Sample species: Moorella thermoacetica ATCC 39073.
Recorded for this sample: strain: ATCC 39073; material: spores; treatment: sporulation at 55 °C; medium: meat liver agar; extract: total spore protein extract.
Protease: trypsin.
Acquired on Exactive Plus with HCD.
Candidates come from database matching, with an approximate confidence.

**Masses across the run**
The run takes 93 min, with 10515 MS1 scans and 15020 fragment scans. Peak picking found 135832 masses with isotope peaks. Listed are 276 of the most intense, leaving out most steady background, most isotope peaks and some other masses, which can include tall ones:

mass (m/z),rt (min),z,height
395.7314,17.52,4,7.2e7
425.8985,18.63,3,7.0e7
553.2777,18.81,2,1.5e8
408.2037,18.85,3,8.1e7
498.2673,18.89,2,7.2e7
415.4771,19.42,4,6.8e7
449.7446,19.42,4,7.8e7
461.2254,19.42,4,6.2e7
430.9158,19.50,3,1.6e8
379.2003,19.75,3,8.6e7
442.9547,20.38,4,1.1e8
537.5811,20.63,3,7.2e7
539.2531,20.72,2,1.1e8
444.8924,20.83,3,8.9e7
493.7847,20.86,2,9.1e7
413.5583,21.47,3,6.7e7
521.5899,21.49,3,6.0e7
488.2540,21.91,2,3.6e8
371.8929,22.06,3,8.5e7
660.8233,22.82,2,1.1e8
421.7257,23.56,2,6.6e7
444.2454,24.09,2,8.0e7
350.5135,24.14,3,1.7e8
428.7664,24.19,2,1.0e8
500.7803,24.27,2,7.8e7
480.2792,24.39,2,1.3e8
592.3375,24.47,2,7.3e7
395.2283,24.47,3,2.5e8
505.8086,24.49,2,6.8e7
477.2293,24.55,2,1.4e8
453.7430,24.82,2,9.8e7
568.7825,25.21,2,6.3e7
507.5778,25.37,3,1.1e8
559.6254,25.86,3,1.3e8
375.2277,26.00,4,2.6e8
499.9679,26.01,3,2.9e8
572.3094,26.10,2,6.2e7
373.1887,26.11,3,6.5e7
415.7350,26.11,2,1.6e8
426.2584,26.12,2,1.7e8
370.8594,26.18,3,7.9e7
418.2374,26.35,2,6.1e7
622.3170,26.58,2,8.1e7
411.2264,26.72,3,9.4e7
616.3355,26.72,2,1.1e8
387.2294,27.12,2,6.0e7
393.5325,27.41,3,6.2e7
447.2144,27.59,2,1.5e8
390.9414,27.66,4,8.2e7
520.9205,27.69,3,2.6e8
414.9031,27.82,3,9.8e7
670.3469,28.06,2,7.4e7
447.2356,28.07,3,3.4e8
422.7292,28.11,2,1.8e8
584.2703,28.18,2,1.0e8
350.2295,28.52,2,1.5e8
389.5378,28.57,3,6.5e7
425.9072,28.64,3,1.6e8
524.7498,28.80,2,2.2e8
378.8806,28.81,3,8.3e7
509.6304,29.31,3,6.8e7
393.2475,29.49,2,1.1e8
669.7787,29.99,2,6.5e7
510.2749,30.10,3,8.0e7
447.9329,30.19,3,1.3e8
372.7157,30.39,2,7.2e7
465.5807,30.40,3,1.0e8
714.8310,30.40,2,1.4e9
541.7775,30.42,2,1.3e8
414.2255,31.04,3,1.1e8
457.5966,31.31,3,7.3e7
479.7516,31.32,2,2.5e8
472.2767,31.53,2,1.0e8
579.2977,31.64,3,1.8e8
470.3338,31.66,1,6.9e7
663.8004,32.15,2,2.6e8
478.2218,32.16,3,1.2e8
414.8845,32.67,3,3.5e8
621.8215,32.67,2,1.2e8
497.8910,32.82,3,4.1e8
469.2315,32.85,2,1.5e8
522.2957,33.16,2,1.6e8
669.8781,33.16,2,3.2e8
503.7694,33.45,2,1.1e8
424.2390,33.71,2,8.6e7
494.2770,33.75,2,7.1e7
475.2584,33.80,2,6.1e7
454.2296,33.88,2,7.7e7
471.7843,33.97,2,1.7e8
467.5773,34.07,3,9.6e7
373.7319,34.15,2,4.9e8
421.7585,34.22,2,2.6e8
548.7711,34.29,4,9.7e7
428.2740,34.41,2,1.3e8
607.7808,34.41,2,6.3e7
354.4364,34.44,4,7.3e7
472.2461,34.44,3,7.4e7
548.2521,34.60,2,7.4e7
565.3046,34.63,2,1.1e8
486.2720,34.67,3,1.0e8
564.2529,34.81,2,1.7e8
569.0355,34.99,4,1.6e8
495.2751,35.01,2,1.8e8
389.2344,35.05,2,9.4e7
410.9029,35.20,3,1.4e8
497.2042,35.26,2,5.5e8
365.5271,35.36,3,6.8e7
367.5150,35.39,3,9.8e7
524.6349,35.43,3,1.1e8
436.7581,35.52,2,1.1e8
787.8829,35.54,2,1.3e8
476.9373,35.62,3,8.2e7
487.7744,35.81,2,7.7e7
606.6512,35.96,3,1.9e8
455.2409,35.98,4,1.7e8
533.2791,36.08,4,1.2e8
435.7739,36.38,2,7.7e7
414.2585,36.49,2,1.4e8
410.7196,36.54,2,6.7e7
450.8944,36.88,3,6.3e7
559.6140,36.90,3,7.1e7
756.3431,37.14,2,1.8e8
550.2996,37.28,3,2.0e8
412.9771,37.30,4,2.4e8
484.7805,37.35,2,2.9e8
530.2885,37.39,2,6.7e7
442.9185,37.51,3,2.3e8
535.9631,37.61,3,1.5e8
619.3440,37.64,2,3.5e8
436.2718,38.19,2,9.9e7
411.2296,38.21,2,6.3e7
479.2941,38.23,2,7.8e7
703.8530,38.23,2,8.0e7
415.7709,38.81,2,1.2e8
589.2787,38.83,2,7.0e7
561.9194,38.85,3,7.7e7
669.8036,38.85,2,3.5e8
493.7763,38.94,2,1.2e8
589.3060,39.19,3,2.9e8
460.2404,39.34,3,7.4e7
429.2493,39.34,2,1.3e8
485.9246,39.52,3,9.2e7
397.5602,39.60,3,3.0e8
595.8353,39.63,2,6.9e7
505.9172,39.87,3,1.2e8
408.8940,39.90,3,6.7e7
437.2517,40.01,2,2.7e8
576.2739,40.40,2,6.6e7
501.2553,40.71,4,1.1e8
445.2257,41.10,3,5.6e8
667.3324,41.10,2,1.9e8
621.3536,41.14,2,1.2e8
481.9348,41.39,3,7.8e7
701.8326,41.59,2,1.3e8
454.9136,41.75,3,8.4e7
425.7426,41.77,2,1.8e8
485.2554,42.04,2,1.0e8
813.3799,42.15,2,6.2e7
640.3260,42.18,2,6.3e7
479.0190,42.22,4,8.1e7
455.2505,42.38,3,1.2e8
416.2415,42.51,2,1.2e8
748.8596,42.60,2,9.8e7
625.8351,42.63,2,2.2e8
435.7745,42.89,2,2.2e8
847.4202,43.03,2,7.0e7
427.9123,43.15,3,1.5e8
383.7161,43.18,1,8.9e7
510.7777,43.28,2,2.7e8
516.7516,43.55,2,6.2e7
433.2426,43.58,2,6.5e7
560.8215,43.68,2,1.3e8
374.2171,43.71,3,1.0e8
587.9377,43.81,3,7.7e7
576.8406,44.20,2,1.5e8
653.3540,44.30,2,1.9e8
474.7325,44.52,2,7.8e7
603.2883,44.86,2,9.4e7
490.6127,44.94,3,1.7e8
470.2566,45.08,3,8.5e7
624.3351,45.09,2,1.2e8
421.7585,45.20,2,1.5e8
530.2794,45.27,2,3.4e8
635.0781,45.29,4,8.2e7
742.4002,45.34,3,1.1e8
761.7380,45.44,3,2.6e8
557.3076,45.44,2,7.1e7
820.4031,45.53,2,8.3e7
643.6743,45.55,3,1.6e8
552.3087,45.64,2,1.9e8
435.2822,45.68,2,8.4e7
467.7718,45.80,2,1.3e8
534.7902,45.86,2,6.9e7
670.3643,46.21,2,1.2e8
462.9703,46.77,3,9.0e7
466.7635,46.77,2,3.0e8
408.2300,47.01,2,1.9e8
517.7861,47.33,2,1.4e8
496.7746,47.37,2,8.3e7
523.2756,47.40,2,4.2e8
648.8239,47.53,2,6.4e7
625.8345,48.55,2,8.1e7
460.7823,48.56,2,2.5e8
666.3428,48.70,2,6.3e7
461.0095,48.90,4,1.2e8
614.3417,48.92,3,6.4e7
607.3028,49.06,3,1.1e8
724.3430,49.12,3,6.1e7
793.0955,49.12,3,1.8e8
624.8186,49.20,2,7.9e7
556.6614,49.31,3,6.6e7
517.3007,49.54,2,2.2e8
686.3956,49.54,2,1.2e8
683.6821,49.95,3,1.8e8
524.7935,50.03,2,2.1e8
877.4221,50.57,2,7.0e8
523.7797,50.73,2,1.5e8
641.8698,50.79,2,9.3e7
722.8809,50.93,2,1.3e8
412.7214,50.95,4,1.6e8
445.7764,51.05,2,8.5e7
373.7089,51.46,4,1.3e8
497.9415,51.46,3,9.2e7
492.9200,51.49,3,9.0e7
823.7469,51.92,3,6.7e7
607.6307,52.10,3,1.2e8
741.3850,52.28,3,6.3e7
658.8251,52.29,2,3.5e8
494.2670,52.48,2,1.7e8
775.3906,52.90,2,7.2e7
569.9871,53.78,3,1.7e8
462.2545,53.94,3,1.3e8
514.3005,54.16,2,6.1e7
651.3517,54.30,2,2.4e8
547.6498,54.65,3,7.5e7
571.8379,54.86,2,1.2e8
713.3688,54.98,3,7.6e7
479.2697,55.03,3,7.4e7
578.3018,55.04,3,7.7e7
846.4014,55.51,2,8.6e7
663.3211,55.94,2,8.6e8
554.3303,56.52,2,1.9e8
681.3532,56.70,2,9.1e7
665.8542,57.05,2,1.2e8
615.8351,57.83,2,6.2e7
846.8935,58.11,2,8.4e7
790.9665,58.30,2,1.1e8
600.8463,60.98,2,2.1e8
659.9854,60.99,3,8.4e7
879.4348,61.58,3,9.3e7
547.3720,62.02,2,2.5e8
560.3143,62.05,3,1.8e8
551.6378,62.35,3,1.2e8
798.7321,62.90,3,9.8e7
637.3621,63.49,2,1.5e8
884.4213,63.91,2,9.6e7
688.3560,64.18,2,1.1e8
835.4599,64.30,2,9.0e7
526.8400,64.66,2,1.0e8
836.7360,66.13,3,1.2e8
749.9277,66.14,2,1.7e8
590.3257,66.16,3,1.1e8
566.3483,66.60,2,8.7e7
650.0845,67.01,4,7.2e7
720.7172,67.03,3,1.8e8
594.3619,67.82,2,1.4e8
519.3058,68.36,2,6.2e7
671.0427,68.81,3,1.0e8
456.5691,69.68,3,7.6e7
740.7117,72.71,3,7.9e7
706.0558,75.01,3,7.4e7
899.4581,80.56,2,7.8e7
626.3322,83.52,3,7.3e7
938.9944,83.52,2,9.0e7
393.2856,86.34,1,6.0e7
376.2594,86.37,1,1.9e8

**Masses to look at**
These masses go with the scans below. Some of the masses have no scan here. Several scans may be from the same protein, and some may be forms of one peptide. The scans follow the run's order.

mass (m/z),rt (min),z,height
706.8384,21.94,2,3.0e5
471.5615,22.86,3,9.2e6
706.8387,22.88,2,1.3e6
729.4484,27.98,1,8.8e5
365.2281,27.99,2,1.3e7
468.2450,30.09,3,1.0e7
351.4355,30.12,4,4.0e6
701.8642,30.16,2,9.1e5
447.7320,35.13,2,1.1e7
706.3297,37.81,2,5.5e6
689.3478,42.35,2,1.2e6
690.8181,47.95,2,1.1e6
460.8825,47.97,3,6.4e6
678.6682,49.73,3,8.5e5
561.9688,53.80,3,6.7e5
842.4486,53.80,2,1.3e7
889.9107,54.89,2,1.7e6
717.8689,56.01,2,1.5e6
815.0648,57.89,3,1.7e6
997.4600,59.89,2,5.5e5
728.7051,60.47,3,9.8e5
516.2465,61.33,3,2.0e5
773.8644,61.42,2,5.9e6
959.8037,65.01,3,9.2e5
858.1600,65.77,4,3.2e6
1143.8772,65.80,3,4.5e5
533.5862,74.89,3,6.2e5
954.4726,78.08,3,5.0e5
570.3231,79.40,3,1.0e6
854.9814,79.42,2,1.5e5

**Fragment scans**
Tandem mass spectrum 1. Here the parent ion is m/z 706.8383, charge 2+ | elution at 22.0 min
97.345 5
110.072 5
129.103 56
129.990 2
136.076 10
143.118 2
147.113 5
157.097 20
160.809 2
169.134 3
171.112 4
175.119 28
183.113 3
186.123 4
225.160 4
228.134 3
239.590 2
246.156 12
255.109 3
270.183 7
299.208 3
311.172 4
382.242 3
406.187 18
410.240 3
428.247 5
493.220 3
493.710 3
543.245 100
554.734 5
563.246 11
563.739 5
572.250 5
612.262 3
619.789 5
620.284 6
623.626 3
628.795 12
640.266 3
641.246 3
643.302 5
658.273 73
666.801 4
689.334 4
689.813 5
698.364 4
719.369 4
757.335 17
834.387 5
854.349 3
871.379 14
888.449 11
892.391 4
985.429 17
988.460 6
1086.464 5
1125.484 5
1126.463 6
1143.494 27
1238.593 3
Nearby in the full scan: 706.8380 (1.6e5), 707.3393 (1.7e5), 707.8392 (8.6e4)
Peak assignments:
175.119	y1
246.156	y2
406.187	y3
543.245	y4
658.273	y5
757.335	y6
871.379	y7
985.429	y8
493.220	y8++
1086.464	y9
1143.494	y10
572.250	y10++
628.795	y11++
157.097	b2
270.183	b3
428.247	b5
619.789	b12++
640.266	y5-H2O
641.246	y5-NH3
854.349	y7-NH3
1125.484	y10-H2O
1126.463	y10-NH3
563.246	y10-H2O++
563.739	y10-NH3++
620.284	y11-NH3++
410.240	b5-H2O
129.103	a2
143.118	int LG-CO
171.112	int LG
110.072	Imm-H
Top candidate: GVLGTNNVDHC[Carbamidomethyl]AR, probability 99%

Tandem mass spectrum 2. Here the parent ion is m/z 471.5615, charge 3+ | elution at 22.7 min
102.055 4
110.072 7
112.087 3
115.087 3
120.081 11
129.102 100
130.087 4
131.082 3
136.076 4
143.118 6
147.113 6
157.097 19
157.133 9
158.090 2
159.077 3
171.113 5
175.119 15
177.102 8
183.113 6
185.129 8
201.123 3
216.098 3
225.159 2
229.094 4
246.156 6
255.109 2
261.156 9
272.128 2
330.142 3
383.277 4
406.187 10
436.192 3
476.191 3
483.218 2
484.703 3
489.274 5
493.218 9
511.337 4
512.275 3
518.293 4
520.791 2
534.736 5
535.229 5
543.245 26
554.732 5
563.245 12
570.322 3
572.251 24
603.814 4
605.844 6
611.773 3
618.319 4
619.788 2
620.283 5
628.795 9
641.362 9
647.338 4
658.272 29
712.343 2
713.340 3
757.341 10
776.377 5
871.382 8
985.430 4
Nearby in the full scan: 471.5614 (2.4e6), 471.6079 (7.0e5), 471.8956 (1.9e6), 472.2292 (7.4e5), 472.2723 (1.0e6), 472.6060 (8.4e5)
The same neutral mass as scan 1, in a different charge state. Recurring here: scan 1's y4, y5, y6, y7, y8, y8++, y10++ and y11++.
Peak assignments:
175.119	y1
246.156	y2
406.187	y3
543.245	y4
272.128	y4++
658.272	y5
757.341	y6
871.382	y7
436.192	y7++
985.430	y8
493.218	y8++
572.251	y10++
628.795	y11++
157.097	b2
619.788	b12++
158.090	y1-NH3
484.703	y8-NH3++
534.736	y9-H2O++
535.229	y9-NH3++
563.245	y10-H2O++
620.283	y11-NH3++
129.102	a2
131.082	int GT-CO
143.118	int LG-CO
159.077	int GT
171.113	int LG
216.098	int TN
229.094	int NN
330.142	int TNN
110.072	Imm-H
112.087	Imm-R-NH3
Top candidate: GVLGTNNVDHC[Carbamidomethyl]AR, probability 99%
Further peaks fit a co-eluting peptide: RLLQKEETLER [z=3] - b3 383.277, b4 511.337, y4 518.293, y5 647.338, y6 776.377

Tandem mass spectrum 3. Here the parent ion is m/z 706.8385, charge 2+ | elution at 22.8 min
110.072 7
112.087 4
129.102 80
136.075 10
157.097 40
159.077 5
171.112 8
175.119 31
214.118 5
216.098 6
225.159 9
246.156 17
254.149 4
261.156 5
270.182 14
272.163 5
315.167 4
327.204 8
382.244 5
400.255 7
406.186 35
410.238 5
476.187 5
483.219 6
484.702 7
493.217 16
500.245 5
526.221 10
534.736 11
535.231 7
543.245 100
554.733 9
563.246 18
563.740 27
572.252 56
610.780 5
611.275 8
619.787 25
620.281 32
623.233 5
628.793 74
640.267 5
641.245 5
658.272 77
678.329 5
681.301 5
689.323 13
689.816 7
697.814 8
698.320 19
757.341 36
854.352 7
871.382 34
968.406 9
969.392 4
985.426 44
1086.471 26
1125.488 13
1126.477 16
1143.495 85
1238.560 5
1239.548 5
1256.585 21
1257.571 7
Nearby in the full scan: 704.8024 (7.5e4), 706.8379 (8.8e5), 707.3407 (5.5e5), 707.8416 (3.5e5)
The same neutral mass as scan 2, at another charge and at about the same time. Recurring here: scan 2's y4, y5, y6, y7, y8, y8++, y10++ and y11++.
Peak assignments:
175.119	y1
246.156	y2
406.186	y3
543.245	y4
658.272	y5
757.341	y6
871.382	y7
985.426	y8
493.217	y8++
1086.471	y9
1143.495	y10
572.252	y10++
1256.585	y11
628.793	y11++
678.329	y12++
157.097	b2
270.182	b3
327.204	b4
1238.560	b12
619.787	b12++
526.221	y4-NH3
640.267	y5-H2O
641.245	y5-NH3
854.352	y7-NH3
968.406	y8-NH3
484.702	y8-NH3++
534.736	y9-H2O++
535.231	y9-NH3++
1125.488	y10-H2O
1126.477	y10-NH3
563.246	y10-H2O++
563.740	y10-NH3++
1239.548	y11-NH3
620.281	y11-NH3++
410.238	b5-H2O
610.780	b12-H2O++
611.275	b12-NH3++
129.102	a2
698.320	prec-NH3++
159.077	int GT
171.112	int LG
214.118	int NV
216.098	int TN
254.149	int LGT-H2O
272.163	int LGT
110.072	Imm-H
112.087	Imm-R-NH3
Top candidate: GVLGTNNVDHC[Carbamidomethyl]AR, probability 99%

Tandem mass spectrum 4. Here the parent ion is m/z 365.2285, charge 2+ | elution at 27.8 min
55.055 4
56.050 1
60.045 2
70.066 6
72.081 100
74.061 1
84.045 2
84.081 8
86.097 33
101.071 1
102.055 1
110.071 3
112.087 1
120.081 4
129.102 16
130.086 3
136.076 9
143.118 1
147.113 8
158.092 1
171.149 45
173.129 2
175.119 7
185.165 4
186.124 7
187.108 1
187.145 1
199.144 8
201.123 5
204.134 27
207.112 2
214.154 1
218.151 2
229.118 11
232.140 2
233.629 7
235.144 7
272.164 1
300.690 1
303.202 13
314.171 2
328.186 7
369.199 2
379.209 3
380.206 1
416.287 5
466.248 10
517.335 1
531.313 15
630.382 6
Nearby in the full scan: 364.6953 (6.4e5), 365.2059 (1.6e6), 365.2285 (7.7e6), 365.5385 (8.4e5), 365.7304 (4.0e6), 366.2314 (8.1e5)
Peak assignments:
147.113	y1
204.134	y2
303.202	y3
416.287	y4
531.313	y5
630.382	y6
199.144	b2
314.171	b3
129.102	y1-H2O
130.086	y1-NH3
186.124	y2-H2O
187.108	y2-NH3
171.149	a2
201.123	int DL-CO
229.118	int DL
328.186	int VDL
72.081	Imm-V
84.081	Imm-K-NH3
86.097	Imm-L/I
Top candidate: VVDLVGK, probability 99%

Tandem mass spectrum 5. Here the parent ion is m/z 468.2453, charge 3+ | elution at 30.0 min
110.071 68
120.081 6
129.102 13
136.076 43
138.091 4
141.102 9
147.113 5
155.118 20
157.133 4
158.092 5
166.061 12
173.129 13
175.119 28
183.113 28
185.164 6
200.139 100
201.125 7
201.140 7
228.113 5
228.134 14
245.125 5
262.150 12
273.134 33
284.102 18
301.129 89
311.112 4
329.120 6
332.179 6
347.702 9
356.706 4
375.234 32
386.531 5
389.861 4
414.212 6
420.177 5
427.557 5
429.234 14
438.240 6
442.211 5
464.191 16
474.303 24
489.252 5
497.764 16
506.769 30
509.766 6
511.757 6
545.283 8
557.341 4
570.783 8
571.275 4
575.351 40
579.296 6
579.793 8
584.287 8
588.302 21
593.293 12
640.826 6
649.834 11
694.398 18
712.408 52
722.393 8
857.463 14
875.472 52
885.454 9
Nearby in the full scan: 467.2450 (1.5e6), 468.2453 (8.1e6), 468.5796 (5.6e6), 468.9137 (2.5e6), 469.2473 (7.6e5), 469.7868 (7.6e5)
Peak assignments:
175.119	y1
262.150	y2
375.234	y3
474.303	y4
575.351	y5
712.408	y6
356.706	y6++
875.472	y7
438.240	y7++
506.769	y8++
588.302	y9++
228.134	b2
158.092	y1-NH3
245.125	y2-NH3
557.341	y5-H2O
694.398	y6-H2O
347.702	y6-H2O++
857.463	y7-H2O
429.234	y7-H2O++
497.764	y8-H2O++
579.296	y9-H2O++
579.793	y9-NH3++
200.139	a2
173.129	int TV-CO
183.113	int TV-H2O
201.125	int TV
273.134	int YH-CO
301.129	int YH
414.212	int LYH
464.191	int YHY
110.071	Imm-H
136.076	Imm-Y
201.140	a2 isotope
Top candidate: NLYHYHTVISR, probability 99%

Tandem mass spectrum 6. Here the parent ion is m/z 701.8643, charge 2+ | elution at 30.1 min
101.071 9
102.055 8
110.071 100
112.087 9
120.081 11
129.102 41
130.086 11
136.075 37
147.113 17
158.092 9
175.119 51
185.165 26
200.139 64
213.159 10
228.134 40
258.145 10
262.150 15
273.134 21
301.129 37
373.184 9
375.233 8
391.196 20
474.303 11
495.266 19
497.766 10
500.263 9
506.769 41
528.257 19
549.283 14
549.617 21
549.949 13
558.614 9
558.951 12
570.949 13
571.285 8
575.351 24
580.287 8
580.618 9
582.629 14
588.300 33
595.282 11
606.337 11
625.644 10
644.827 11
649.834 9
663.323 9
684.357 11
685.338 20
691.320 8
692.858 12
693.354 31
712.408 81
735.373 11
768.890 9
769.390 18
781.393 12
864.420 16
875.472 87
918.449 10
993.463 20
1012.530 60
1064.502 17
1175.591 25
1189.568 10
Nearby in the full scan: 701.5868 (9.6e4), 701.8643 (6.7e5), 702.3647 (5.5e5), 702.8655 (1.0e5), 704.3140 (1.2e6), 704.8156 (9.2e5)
The same neutral mass as scan 5, at another charge and at about the same time. Recurring here: that scan's y2, y3, y4, y5, y6, y7, y8++ and y9++.
Peak assignments:
175.119	y1
262.150	y2
375.233	y3
474.303	y4
575.351	y5
712.408	y6
875.472	y7
1012.530	y8
506.769	y8++
1175.591	y9
588.300	y9++
228.134	b2
391.196	b3
528.257	b4
691.320	b5
158.092	y1-NH3
497.766	y8-H2O++
373.184	b3-H2O
200.139	a2
500.263	a4
663.323	a5
692.858	prec-H2O++
693.354	prec-NH3++
185.165	int VI-CO
213.159	int VI
273.134	int YH-CO
301.129	int YH
110.071	Imm-H
112.087	Imm-R-NH3
136.075	Imm-Y
Top candidate: NLYHYHTVISR, probability 99%

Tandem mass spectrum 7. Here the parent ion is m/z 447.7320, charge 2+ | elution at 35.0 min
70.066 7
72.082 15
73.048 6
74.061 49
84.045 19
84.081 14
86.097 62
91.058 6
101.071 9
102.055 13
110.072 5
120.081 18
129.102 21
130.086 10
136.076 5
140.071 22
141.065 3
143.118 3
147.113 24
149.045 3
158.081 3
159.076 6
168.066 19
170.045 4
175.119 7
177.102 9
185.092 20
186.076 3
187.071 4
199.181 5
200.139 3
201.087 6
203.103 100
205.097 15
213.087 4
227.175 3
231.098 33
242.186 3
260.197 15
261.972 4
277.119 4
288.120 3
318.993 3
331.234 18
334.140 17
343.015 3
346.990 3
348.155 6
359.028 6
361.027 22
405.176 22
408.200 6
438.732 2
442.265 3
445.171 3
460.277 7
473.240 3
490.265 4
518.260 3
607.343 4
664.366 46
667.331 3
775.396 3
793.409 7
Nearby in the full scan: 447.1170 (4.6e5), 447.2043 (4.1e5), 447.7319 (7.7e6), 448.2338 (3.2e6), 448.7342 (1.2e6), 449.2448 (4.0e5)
Peak assignments:
147.113	y1
260.197	y2
331.234	y3
460.277	y4
607.343	y5
664.366	y6
793.409	y7
231.098	b2
288.120	b3
129.102	y1-H2O
130.086	y1-NH3
242.186	y2-H2O
442.265	y4-H2O
775.396	y7-H2O
213.087	b2-H2O
74.061	a1
203.103	a2
159.076	int EG-CO
177.102	int GF-CO
187.071	int EG
201.087	int EA
205.097	int GF
277.119	int FE
334.140	int EGF
348.155	int FEA
405.176	int GFEA
84.045	Imm-E-H2O
84.081	Imm-K-NH3
86.097	Imm-L/I
102.055	Imm-E
120.081	Imm-F
Top candidate: TEGFEALK, probability 99%

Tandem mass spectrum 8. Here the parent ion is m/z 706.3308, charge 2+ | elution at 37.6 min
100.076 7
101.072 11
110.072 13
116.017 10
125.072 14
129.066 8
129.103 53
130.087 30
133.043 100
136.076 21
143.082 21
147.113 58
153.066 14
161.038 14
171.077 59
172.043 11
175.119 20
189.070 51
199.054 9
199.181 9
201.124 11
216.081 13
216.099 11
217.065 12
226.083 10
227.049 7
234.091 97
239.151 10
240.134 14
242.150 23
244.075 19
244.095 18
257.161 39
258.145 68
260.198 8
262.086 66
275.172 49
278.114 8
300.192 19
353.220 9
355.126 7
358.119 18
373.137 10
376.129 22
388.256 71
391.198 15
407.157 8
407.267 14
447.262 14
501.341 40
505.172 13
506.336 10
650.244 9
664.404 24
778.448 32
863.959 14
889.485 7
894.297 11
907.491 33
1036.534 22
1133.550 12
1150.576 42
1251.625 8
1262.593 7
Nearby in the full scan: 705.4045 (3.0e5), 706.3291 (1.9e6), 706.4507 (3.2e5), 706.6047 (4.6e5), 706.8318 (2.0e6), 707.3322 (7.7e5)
Peak assignments:
147.113	y1
275.172	y2
388.256	y3
501.341	y4
664.404	y5
778.448	y6
907.491	y7
1036.534	y8
1150.576	y9
1251.625	y10
262.086	b2
376.129	b3
505.172	b4
129.103	y1-H2O
130.087	y1-NH3
257.161	y2-H2O
258.145	y2-NH3
889.485	y7-H2O
1133.550	y9-NH3
244.075	b2-H2O
358.119	b3-H2O
894.297	b7-NH3
133.043	a1
234.091	a2
216.099	int TN
226.083	int NE-H2O
242.150	int LQ
244.095	int NE
278.114	int NY
355.126	int NEE-H2O
373.137	int NEE
391.198	int NYL
407.157	int ENY
101.072	Imm-Q
136.076	Imm-Y
Top candidate: C[Carbamidomethyl]TNEENYLLQK, probability 99%

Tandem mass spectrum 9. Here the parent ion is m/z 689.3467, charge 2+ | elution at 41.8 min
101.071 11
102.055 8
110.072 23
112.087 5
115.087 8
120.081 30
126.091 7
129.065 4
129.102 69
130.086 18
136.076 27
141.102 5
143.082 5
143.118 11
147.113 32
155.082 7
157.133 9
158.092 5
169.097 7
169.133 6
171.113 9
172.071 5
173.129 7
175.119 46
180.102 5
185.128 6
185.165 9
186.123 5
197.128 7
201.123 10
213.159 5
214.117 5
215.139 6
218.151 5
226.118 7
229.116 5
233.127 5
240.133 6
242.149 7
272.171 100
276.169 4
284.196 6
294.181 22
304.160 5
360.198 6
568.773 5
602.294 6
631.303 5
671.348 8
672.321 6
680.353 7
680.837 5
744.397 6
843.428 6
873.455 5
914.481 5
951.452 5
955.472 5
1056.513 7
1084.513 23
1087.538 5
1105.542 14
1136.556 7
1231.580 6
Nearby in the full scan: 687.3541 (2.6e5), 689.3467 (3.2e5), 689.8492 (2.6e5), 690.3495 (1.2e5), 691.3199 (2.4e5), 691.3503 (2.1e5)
Peak assignments:
147.113	y1
294.181	y2
568.773	y9++
129.065	b2
242.149	b3
955.472	b9
1084.513	b10
1231.580	b11
129.102	y1-H2O
130.086	y1-NH3
276.169	y2-H2O
101.071	a2
1056.513	a10
680.837	prec-NH3++
102.055	Imm-E
112.087	Imm-R-NH3
120.081	Imm-F
Top candidate: AGLGQGREWEFK, probability 99%

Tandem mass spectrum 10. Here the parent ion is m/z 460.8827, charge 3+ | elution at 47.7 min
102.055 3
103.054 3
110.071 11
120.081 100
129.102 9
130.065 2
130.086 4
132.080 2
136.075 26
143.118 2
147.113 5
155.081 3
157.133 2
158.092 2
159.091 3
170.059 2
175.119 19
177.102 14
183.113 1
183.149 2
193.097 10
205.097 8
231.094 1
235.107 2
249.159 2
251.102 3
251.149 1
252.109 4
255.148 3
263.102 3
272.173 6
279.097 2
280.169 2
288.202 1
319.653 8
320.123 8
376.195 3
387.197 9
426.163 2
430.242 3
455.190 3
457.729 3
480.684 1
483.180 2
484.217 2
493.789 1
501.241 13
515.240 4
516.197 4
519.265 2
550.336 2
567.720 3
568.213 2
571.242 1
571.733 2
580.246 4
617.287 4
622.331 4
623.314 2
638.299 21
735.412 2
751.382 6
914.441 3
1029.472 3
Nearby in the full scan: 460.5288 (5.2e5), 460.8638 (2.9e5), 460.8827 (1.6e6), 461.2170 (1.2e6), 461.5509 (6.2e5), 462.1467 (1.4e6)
Peak assignments:
175.119	y1
387.197	y3
501.241	y4
638.299	y5
319.653	y5++
751.382	y6
376.195	y6++
914.441	y7
457.729	y7++
1029.472	y8
515.240	y8++
617.287	y10++
205.097	b2
158.092	y1-NH3
484.217	y4-NH3
177.102	a2
235.107	int FD-CO
251.102	int DY-CO
251.149	int IH
252.109	int HN
263.102	int FD
279.097	int DY
320.123	int GFD
426.163	int FDY
110.071	Imm-H
120.081	Imm-F
136.075	Imm-Y
Top candidate: FGFDYIHNPDR, probability 99%

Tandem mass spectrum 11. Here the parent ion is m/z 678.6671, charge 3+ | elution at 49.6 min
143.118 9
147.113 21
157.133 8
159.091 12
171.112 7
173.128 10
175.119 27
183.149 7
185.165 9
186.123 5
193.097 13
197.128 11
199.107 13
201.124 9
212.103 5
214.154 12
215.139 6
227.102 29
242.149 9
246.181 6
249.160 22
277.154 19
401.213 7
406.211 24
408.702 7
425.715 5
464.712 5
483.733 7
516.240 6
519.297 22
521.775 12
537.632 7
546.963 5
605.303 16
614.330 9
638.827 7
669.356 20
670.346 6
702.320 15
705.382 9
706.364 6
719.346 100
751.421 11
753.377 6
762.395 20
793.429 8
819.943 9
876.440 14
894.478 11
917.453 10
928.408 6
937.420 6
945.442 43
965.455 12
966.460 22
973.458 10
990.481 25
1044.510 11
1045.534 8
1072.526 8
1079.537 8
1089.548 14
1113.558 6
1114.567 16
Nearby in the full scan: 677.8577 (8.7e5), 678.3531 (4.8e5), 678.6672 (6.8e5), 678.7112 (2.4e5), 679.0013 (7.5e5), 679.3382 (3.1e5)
Peak assignments:
147.113	y1
246.181	y2
406.211	y3
519.297	y4
762.395	y6
876.440	y7
990.481	y8
1089.548	y9
605.303	b5
719.346	b6
408.702	b7++
945.442	b8
1044.510	b9
973.458	y8-NH3
1072.526	y9-NH3
702.320	b6-NH3
928.408	b8-NH3
464.712	b8-NH3++
199.107	int PE-CO
212.103	int NP
227.102	int PE
159.091	Imm-W
Top candidate: VRGYENPEVNNGWLC[Carbamidomethyl]VK, probability 99%

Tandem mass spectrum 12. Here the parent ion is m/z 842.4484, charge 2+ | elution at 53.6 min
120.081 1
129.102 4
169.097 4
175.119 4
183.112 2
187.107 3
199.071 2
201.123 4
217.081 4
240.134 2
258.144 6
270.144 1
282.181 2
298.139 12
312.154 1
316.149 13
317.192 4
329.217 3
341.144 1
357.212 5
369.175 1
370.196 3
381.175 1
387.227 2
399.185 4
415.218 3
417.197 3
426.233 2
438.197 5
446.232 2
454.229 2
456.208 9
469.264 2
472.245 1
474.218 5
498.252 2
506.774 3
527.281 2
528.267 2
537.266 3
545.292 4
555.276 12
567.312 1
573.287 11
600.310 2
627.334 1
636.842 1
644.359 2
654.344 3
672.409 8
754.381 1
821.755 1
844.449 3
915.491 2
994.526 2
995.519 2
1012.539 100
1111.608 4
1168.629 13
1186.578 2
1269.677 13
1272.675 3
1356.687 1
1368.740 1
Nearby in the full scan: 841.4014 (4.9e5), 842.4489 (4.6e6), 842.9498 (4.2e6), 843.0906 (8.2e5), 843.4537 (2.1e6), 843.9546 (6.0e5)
Peak assignments:
175.119	y1
317.192	y3
446.232	y4
844.449	y8
915.491	y9
1012.539	y10
506.774	y10++
1111.608	y11
1168.629	y12
1269.677	y13
1368.740	y14
187.107	b2
316.149	b3
415.218	b4
573.287	b6
994.526	y10-H2O
995.519	y10-NH3
169.097	b2-H2O
298.139	b3-H2O
498.252	b5-H2O
555.276	b6-H2O
654.344	b7-H2O
545.292	a6
183.112	int VT-H2O
199.071	int SE-H2O
201.123	int VT
217.081	int SE
240.134	int VTG-H2O
258.144	int VTG
341.144	int PAGD
357.212	int VTGV
417.197	int SEVT
454.229	int PAGDI
567.312	int PAGDII
Top candidate: VSEVTGVPAGDIIEAAR, probability 99%
Further peaks fit a co-eluting peptide: VRSEQPGIGFDAVKEEYVDM[Oxidation]IK [z=3] - b5 600.310, b7 754.381, b11 1186.578, b13 1356.687

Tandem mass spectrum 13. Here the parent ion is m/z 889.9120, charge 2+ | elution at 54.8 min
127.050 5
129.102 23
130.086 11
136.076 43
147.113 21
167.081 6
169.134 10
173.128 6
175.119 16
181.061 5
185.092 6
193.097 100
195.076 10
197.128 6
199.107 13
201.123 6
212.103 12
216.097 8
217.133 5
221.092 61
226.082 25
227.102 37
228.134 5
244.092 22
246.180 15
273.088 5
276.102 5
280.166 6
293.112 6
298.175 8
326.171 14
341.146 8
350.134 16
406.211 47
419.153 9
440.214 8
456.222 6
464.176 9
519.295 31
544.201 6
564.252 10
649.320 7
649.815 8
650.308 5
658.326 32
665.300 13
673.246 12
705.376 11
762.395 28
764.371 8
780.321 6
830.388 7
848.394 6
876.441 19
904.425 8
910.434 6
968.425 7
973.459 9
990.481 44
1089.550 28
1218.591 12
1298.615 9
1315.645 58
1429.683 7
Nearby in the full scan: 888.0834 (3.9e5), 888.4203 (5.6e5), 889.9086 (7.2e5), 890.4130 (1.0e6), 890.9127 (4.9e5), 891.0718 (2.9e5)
Relative to scan 11, this peptide measures about 255.17 Da lighter. Recurring here: that scan's y1, y2, y3, y4, y6, y7, y8 and y9. Shifted by that mass: that scan's b5 to 350.134 (b3 here), b6 to 464.176 (b4 here).
Peak assignments:
147.113	y1
246.180	y2
406.211	y3
519.295	y4
705.376	y5
762.395	y6
876.441	y7
990.481	y8
1089.550	y9
1218.591	y10
1315.645	y11
658.326	y11++
1429.683	y12
221.092	b2
350.134	b3
464.176	b4
129.102	y1-H2O
130.086	y1-NH3
973.459	y8-NH3
1298.615	y11-NH3
649.320	y11-H2O++
649.815	y11-NH3++
544.201	b5-NH3
673.246	b6-NH3
193.097	a2
199.107	int PE-CO
212.103	int NP
216.097	int EN-CO
226.082	int EN-H2O
227.102	int PE
244.092	int EN
293.112	int YE
326.171	int PEV
341.146	int ENP
440.214	int NPEV
136.076	Imm-Y
Top candidate: GYENPEVNNGWLC[Carbamidomethyl]VK, probability 99%

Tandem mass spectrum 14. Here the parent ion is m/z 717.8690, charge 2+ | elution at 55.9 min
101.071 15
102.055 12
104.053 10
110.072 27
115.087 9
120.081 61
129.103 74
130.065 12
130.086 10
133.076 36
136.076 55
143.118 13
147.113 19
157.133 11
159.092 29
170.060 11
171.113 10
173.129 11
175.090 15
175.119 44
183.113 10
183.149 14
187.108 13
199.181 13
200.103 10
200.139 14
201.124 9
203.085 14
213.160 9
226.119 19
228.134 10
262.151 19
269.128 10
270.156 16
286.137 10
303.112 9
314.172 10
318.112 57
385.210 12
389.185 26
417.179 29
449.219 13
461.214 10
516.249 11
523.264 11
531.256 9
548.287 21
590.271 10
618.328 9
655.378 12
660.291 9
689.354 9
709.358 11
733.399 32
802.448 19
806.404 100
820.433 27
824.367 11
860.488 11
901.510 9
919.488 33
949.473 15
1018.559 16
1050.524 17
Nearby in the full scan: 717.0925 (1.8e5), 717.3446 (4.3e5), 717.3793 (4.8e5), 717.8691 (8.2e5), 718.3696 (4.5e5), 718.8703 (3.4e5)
Peak assignments:
147.113	y1
709.358	y7
806.404	y8
919.488	y9
1018.559	y10
203.085	b2
318.112	b3
417.179	b4
516.249	b5
129.103	y1-H2O
130.086	y1-NH3
175.090	a2
389.185	a4
226.119	int PGA
286.137	int ADV
314.172	int DVV
385.210	int ADVV
531.256	int PGASFA
102.055	Imm-E
104.053	Imm-M
120.081	Imm-F
Top candidate: MADVVLPGASFAEK, probability 99%
Further peaks fit a co-eluting peptide: ALKADGVFVAQTESPIFNSR [z=3] - y1 175.119, y2 262.151, y4 523.264, b7 655.378, y6 733.399, b8 802.448, y7 820.433, b9 901.510, y8 949.473, y9 1050.524

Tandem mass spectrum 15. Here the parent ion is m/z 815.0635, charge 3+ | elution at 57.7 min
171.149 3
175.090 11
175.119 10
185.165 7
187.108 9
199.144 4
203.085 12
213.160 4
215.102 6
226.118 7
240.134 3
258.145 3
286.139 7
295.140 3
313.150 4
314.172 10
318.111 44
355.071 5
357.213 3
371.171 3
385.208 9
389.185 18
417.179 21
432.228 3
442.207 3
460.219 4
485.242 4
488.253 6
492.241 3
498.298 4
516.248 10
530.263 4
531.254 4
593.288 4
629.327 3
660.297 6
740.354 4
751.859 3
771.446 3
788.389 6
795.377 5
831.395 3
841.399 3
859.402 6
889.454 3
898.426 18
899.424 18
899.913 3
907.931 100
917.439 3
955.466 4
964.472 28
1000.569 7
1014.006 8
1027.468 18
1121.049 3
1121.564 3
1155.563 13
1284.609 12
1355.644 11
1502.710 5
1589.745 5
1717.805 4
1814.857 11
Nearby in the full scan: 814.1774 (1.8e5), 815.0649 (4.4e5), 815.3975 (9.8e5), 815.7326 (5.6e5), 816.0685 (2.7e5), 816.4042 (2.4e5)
Relative to scan 14, the neutral mass is about 1008.45 Da heavier. Recurring here: scan 14's b2, b3, b4 and b5. Moved by the same mass: scan 14's y1 to 1155.563 (y10 here), y7 to 1717.805 (y16 here), y8 to 1814.857 (y17 here).
Peak assignments:
175.119	y1
492.241	y4
593.288	y5
740.354	y6
841.399	y7
898.426	y8
1027.468	y9
1155.563	y10
1284.609	y11
1355.644	y12
1502.710	y13
751.859	y13++
1589.745	y14
795.377	y14++
1717.805	y16
859.402	y16++
1814.857	y17
907.931	y17++
964.472	y18++
1014.006	y19++
1121.049	y21++
203.085	b2
318.111	b3
417.179	b4
516.248	b5
629.327	b6
899.424	y17-NH3++
955.466	y18-H2O++
917.439	b18-NH3++
175.090	a2
389.185	a4
488.253	a5
171.149	int VV-CO
185.165	int VL-CO
187.108	int DV-CO
199.144	int VV
213.160	int VL
215.102	int DV
226.118	int PGA
240.134	int EK-H2O
258.145	int EK
286.139	int ADV
313.150	int PGAS
314.172	int DVV
385.208	int ADVV
460.219	int PGASF
531.254	int PGASFA
Top candidate: MADVVLPGASFAEKEGTFTSTER, probability 99%

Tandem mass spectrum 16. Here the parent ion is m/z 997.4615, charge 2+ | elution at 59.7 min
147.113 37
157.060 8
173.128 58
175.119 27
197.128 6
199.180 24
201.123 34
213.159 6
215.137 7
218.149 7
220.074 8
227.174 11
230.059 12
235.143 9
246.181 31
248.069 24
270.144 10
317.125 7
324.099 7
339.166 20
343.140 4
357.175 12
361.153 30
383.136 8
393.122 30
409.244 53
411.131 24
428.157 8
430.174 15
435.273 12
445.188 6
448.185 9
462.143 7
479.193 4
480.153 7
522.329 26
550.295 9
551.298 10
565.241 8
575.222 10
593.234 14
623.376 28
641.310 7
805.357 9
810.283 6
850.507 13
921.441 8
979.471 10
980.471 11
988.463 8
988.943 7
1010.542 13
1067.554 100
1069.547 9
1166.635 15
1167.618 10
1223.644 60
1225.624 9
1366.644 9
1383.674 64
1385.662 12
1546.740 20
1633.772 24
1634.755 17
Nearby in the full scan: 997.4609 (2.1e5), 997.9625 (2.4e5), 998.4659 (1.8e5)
Peak assignments:
147.113	y1
246.181	y2
409.244	y3
522.329	y4
623.376	y5
850.507	y7
1010.542	y8
1067.554	y9
1223.644	y11
1383.674	y12
1546.740	y13
1633.772	y14
201.123	b2
361.153	b3
448.185	b4
1366.644	y12-NH3
343.140	b3-H2O
430.174	b4-H2O
593.234	b5-H2O
810.283	b7-H2O
173.128	a2
988.463	prec-H2O++
988.943	prec-NH3++
197.128	int LT-H2O
215.137	int LT
220.074	int C[Carbamidomethyl]S-CO
230.059	int C[Carbamidomethyl]S-H2O
248.069	int C[Carbamidomethyl]S
317.125	int C[Carbamidomethyl]GV
324.099	int YC[Carbamidomethyl]
393.122	int C[Carbamidomethyl]SY-H2O
411.131	int C[Carbamidomethyl]SY
445.188	int GC[Carbamidomethyl]NL
Top candidate: SIC[Carbamidomethyl]SYC[Carbamidomethyl]GVGC[Carbamidomethyl]NLTLYVK, probability 99%

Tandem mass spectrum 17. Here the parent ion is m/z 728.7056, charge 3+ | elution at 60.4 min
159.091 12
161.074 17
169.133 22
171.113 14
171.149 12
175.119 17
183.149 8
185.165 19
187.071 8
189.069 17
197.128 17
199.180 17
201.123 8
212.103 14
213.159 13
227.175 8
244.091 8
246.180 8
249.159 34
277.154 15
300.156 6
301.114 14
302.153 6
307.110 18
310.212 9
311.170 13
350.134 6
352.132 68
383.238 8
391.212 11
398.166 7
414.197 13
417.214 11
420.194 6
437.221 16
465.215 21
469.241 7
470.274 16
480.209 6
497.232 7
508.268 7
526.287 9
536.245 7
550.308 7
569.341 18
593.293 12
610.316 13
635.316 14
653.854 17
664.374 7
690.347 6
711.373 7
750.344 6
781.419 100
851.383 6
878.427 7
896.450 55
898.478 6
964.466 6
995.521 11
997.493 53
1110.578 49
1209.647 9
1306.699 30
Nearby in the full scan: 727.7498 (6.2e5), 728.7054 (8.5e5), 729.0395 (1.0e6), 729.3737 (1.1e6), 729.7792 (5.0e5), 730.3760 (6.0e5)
Peak assignments:
246.180	y2
383.238	y3
470.274	y4
569.341	y5
781.419	y7
391.212	y7++
896.450	y8
997.493	y9
1110.578	y10
1209.647	y11
1306.699	y12
653.854	y12++
189.069	b2
352.132	b3
465.215	b4
635.316	b6
161.074	a2
437.221	a4
169.133	int PV-CO
171.113	int LG
185.165	int VL-CO
187.071	int GE
197.128	int PV
199.180	int IL-CO
212.103	int NP
213.159	int VL
227.175	int IL
244.091	int EN
249.159	int YI-CO
277.154	int YI
300.156	int LGE
301.114	int GEN
310.212	int PVL
311.170	int NPV
398.166	int GENP
414.197	int LGEN
526.287	int PVLTD
536.245	int PDVSH
Top candidate: GMYILGENPVLTDPDVSHVK, probability 99%

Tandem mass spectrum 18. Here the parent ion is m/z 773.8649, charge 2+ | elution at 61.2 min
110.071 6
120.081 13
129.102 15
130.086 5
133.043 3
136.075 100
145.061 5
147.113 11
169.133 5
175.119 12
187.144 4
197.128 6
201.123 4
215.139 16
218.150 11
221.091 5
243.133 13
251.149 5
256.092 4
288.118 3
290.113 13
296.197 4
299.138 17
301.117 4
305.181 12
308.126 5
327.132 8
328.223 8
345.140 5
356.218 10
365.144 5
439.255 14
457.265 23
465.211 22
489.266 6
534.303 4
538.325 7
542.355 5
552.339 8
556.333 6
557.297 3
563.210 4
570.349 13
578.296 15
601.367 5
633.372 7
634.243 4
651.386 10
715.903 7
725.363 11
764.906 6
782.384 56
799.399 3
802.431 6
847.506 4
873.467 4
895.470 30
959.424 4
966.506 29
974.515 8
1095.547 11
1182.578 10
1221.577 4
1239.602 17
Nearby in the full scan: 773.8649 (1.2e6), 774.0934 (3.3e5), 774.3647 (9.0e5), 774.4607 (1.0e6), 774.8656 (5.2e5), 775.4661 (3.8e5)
Peak assignments:
147.113	y1
218.150	y2
305.181	y3
465.211	y4
578.296	y5
725.363	y6
782.384	y7
895.470	y8
966.506	y9
1095.547	y10
1182.578	y11
1239.602	y12
145.061	b2
308.126	b3
365.144	b4
129.102	y1-H2O
130.086	y1-NH3
201.123	y2-NH3
290.113	b3-H2O
563.210	b6-H2O
634.243	b7-H2O
221.091	int YG
288.118	int SEA
345.140	int GSEA
120.081	Imm-F
133.043	Imm-C(cam)
136.075	Imm-Y
Top candidate: GSYGSEALGFLC[Carbamidomethyl]SAK, probability 99%

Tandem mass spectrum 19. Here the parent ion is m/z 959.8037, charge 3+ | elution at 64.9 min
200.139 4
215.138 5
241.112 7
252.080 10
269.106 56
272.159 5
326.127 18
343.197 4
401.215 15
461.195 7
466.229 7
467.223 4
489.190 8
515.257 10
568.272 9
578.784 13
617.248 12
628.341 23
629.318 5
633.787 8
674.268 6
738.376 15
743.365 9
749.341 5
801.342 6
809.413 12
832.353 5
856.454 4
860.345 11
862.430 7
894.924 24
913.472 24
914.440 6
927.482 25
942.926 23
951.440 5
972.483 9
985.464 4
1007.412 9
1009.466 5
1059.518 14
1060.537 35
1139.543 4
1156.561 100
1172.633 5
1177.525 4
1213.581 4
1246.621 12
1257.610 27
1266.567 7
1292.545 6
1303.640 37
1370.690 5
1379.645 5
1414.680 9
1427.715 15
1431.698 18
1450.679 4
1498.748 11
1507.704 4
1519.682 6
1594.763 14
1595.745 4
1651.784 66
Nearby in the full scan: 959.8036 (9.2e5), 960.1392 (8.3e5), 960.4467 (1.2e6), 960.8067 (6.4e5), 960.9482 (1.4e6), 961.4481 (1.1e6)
Peak assignments:
467.223	y3
568.272	y4
738.376	y6
809.413	y7
972.483	y8
1059.518	y9
1156.561	y10
578.784	y10++
1257.610	y11
1370.690	y12
1427.715	y13
1498.748	y14
466.229	b4
749.341	b7
862.430	b8
1009.466	b9
1266.567	b11
633.787	b11++
1379.645	b12
1450.679	b13
1507.704	b14
1139.543	y10-NH3
272.159	int GLT
343.197	int AGLT
Top candidate: KYSSPGEIM[Oxidation]QEIAGLTPSYAGITYER, probability 99%

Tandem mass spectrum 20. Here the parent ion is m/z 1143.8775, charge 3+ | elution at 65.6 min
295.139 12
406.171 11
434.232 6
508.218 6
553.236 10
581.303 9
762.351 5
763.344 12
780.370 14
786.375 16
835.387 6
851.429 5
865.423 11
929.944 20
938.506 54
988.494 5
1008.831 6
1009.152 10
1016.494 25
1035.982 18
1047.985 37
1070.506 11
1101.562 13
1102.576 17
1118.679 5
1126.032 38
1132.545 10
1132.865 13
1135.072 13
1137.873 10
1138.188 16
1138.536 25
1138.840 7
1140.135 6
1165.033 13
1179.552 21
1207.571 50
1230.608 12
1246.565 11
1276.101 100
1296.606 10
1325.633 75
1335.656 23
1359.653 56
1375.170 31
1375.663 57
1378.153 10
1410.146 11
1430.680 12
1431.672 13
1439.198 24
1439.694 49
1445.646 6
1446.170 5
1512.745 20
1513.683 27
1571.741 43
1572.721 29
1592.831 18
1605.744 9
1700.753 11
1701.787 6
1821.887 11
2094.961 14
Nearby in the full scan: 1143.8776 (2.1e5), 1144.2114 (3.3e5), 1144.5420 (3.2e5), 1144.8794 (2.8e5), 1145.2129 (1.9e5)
Peak assignments:
434.232	y4
581.303	y5
938.506	y8
1101.562	y9
1230.608	y10
1359.653	y11
1571.741	y13
786.375	y13++
1700.753	y14
2094.961	y18
1047.985	y18++
1126.032	y19++
1207.571	y20++
1276.101	y21++
1325.633	y22++
1375.170	y23++
1439.198	y24++
1512.745	y25++
406.171	b4
553.236	b5
780.370	b7
1016.494	b9
1179.552	b10
1335.656	b11
865.423	b15++
929.944	b16++
1035.982	b18++
1165.033	b20++
1246.565	b21++
1430.680	y24-NH3++
762.351	b7-H2O
763.344	b7-NH3
988.494	a9
1137.873	prec-H2O+++
1138.188	prec-NH3+++
1375.663	y23++ isotope
1439.694	y24++ isotope
Top candidate: GYGQFQVVHYRPPAEEPDEEYPFLFTTGR, probability 99%

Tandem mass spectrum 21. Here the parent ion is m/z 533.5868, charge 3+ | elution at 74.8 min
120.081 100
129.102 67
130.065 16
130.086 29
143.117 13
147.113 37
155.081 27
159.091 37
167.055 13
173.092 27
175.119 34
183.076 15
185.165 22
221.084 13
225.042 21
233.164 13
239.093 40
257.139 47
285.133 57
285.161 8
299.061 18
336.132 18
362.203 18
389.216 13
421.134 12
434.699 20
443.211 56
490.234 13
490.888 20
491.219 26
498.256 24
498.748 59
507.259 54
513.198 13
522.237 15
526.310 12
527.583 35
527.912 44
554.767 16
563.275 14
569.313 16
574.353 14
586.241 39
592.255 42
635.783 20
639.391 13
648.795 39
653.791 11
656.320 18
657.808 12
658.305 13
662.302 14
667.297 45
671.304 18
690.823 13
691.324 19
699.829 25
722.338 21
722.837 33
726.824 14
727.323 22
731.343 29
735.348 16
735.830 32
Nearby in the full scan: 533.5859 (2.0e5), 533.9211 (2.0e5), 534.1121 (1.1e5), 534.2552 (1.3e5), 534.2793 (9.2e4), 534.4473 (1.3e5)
Peak assignments:
147.113	y1
362.203	y3
574.353	y5
563.275	y10++
656.320	y11++
699.829	y12++
735.348	y13++
129.102	y1-H2O
130.086	y1-NH3
554.767	y10-NH3++
690.823	y12-H2O++
691.324	y12-NH3++
726.824	y13-NH3++
183.076	b2-H2O
173.092	a2
527.583	prec-H2O+++
527.912	prec-NH3+++
159.091	Imm-W
727.323	y13-NH3++ isotope
Top candidate: EASWEEALALVSQK with a potassium ion in place of a proton (+37.956 Da) (unlocalised), probability 90%

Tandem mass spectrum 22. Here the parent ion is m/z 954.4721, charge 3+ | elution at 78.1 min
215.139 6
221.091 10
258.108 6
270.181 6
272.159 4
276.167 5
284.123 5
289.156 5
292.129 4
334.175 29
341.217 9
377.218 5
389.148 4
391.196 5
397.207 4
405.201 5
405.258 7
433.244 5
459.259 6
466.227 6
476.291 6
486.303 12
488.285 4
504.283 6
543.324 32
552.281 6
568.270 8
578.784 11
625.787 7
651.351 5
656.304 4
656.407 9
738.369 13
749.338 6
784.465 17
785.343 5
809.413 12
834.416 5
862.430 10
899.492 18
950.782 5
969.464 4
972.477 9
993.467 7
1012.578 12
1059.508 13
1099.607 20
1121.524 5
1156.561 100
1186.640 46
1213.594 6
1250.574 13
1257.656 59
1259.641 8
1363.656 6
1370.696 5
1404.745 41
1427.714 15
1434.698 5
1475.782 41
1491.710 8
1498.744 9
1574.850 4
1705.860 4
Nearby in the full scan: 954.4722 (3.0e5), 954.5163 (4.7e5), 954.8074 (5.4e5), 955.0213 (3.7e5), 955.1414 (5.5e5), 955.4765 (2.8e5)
Relative to scan 19, this peptide measures about 15.99 Da lighter. Recurring here: that scan's y7, y8, y9, y10, y10++, y12, y13 and y14. Moved by the same mass, divided by the ion's charge: scan 19's b9 to 993.467, b11 to 1250.574, b11++ to 625.787, b12 to 1363.656, b13 to 1434.698.
Peak assignments:
568.270	y4
738.369	y6
809.413	y7
972.477	y8
1059.508	y9
1156.561	y10
578.784	y10++
1370.696	y12
1427.714	y13
1498.744	y14
466.227	b4
749.338	b7
862.430	b8
993.467	b9
1121.524	b10
1250.574	b11
625.787	b11++
1363.656	b12
1434.698	b13
1491.710	b14
1705.860	b16
272.159	int GLT
284.123	int PGE
292.129	int YAG
389.148	int MQE
397.207	int PGEI
656.304	int PGEIMQ
Top candidate: KYSSPGEIMQEIAGLTPSYAGITYER, probability 99%
Further peaks fit a co-eluting peptide: YGLVAFASSLDQIGPITR [z=2] - b2 221.091, y2 276.167, b3 334.175, b4 433.244, y4 486.303, b5 504.283, y5 543.324, b6 651.351, y6 656.407, y7 784.465, y8 899.492, y9 1012.578, y10 1099.607, y11 1186.640, y13 1404.745, y14 1475.782, y15 1574.850

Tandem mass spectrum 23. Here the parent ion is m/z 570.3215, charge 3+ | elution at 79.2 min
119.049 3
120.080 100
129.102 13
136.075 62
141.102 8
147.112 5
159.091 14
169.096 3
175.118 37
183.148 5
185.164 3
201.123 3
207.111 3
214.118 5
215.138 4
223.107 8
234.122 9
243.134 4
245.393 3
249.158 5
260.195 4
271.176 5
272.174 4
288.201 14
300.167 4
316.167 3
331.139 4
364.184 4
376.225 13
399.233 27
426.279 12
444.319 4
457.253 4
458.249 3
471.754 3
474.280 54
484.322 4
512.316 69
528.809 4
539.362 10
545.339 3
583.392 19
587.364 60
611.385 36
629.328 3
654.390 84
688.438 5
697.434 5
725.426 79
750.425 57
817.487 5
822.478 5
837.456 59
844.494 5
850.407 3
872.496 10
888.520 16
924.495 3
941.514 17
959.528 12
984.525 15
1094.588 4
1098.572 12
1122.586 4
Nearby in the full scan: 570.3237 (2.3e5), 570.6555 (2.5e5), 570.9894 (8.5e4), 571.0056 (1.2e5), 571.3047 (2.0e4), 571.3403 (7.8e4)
Peak assignments:
175.118	y1
288.201	y2
474.280	y3
587.364	y4
750.425	y5
837.456	y6
984.525	y7
1098.572	y8
399.233	b3
512.316	b4
611.385	b5
725.426	b6
872.496	b7
959.528	b8
1122.586	b9
271.176	y2-NH3
457.253	y3-NH3
941.514	b8-H2O
471.754	b8-NH3++
484.322	a4
583.392	a5
697.434	a6
844.494	a7
1094.588	a9
214.118	int VN
215.138	int IE-CO
243.134	int IE
272.174	int LW-CO
300.167	int LW
364.184	int SYL
120.080	Imm-F
136.075	Imm-Y
159.091	Imm-W
Top candidate: RIELVNFSYLWLR, probability 99%
Further peaks fit a co-eluting peptide: RVVALDPAAEMLAILK [z=3] - y1 147.112, y2 260.195, b4 426.279, y4 444.319, b5 539.362, b6 654.390, y6 688.438, b8 822.478, y8 888.520

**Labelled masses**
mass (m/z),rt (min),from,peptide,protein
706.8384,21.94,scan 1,GVLGTNNVDHC[Carbamidomethyl]AR,fdhA
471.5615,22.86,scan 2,GVLGTNNVDHC[Carbamidomethyl]AR,fdhA
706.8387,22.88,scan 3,GVLGTNNVDHC[Carbamidomethyl]AR,fdhA
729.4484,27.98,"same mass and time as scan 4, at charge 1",VVDLVGK,fdhA
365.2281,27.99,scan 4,VVDLVGK,fdhA
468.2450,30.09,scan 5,NLYHYHTVISR,fdhA
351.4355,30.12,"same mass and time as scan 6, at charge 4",NLYHYHTVISR,fdhA
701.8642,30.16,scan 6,NLYHYHTVISR,fdhA
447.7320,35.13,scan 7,TEGFEALK,fdhA
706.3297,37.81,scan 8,C[Carbamidomethyl]TNEENYLLQK,fdhA
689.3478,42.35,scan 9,AGLGQGREWEFK,fdhA
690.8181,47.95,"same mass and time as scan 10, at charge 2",FGFDYIHNPDR,fdhA
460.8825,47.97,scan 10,FGFDYIHNPDR,fdhA
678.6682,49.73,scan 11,VRGYENPEVNNGWLC[Carbamidomethyl]VK,fdhA
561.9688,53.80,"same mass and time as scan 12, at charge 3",VSEVTGVPAGDIIEAAR,fdhA
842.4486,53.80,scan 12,VSEVTGVPAGDIIEAAR,fdhA
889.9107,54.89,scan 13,GYENPEVNNGWLC[Carbamidomethyl]VK,fdhA
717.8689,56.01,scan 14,MADVVLPGASFAEK,fdhA
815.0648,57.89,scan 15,MADVVLPGASFAEKEGTFTSTER,fdhA
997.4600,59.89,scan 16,SIC[Carbamidomethyl]SYC[Carbamidomethyl]GVGC[Carbamidomethyl]NLTLYVK,fdhA
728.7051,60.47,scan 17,GMYILGENPVLTDPDVSHVK,fdhA
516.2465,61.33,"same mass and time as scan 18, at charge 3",GSYGSEALGFLC[Carbamidomethyl]SAK,fdhA
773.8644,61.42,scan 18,GSYGSEALGFLC[Carbamidomethyl]SAK,fdhA
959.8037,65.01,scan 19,KYSSPGEIM[Oxidation]QEIAGLTPSYAGITYER,fdhA
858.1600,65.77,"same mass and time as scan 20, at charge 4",GYGQFQVVHYRPPAEEPDEEYPFLFTTGR,fdhA
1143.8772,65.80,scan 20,GYGQFQVVHYRPPAEEPDEEYPFLFTTGR,fdhA
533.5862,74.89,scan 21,"EASWEEALALVSQK and a potassium ion in place of a proton (+37.956 Da), position not fixed by the fragments",fdhA
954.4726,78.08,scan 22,KYSSPGEIMQEIAGLTPSYAGITYER,fdhA
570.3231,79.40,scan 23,RIELVNFSYLWLR,fdhA
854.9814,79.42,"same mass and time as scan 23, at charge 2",RIELVNFSYLWLR,fdhA

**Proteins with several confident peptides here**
- Scans 1, 2, 3, 4, 5, 6, 7, 8, 9, 10, 11, 12, 13, 14, 15, 16, 17, 18, 19, 20, 21, 22 and 23: 19 peptides of NADP(+)-dependent formate dehydrogenase subunit alpha (fdhA, P77908). These scans cover residues 164-170, 211-222, 226-242, 249-265, 268-278, 296-309, 315-340, 344-356, 423-435, 467-474, 485-501, 615-634, 656-678, 712-737 and 766-805 of its 893 residues.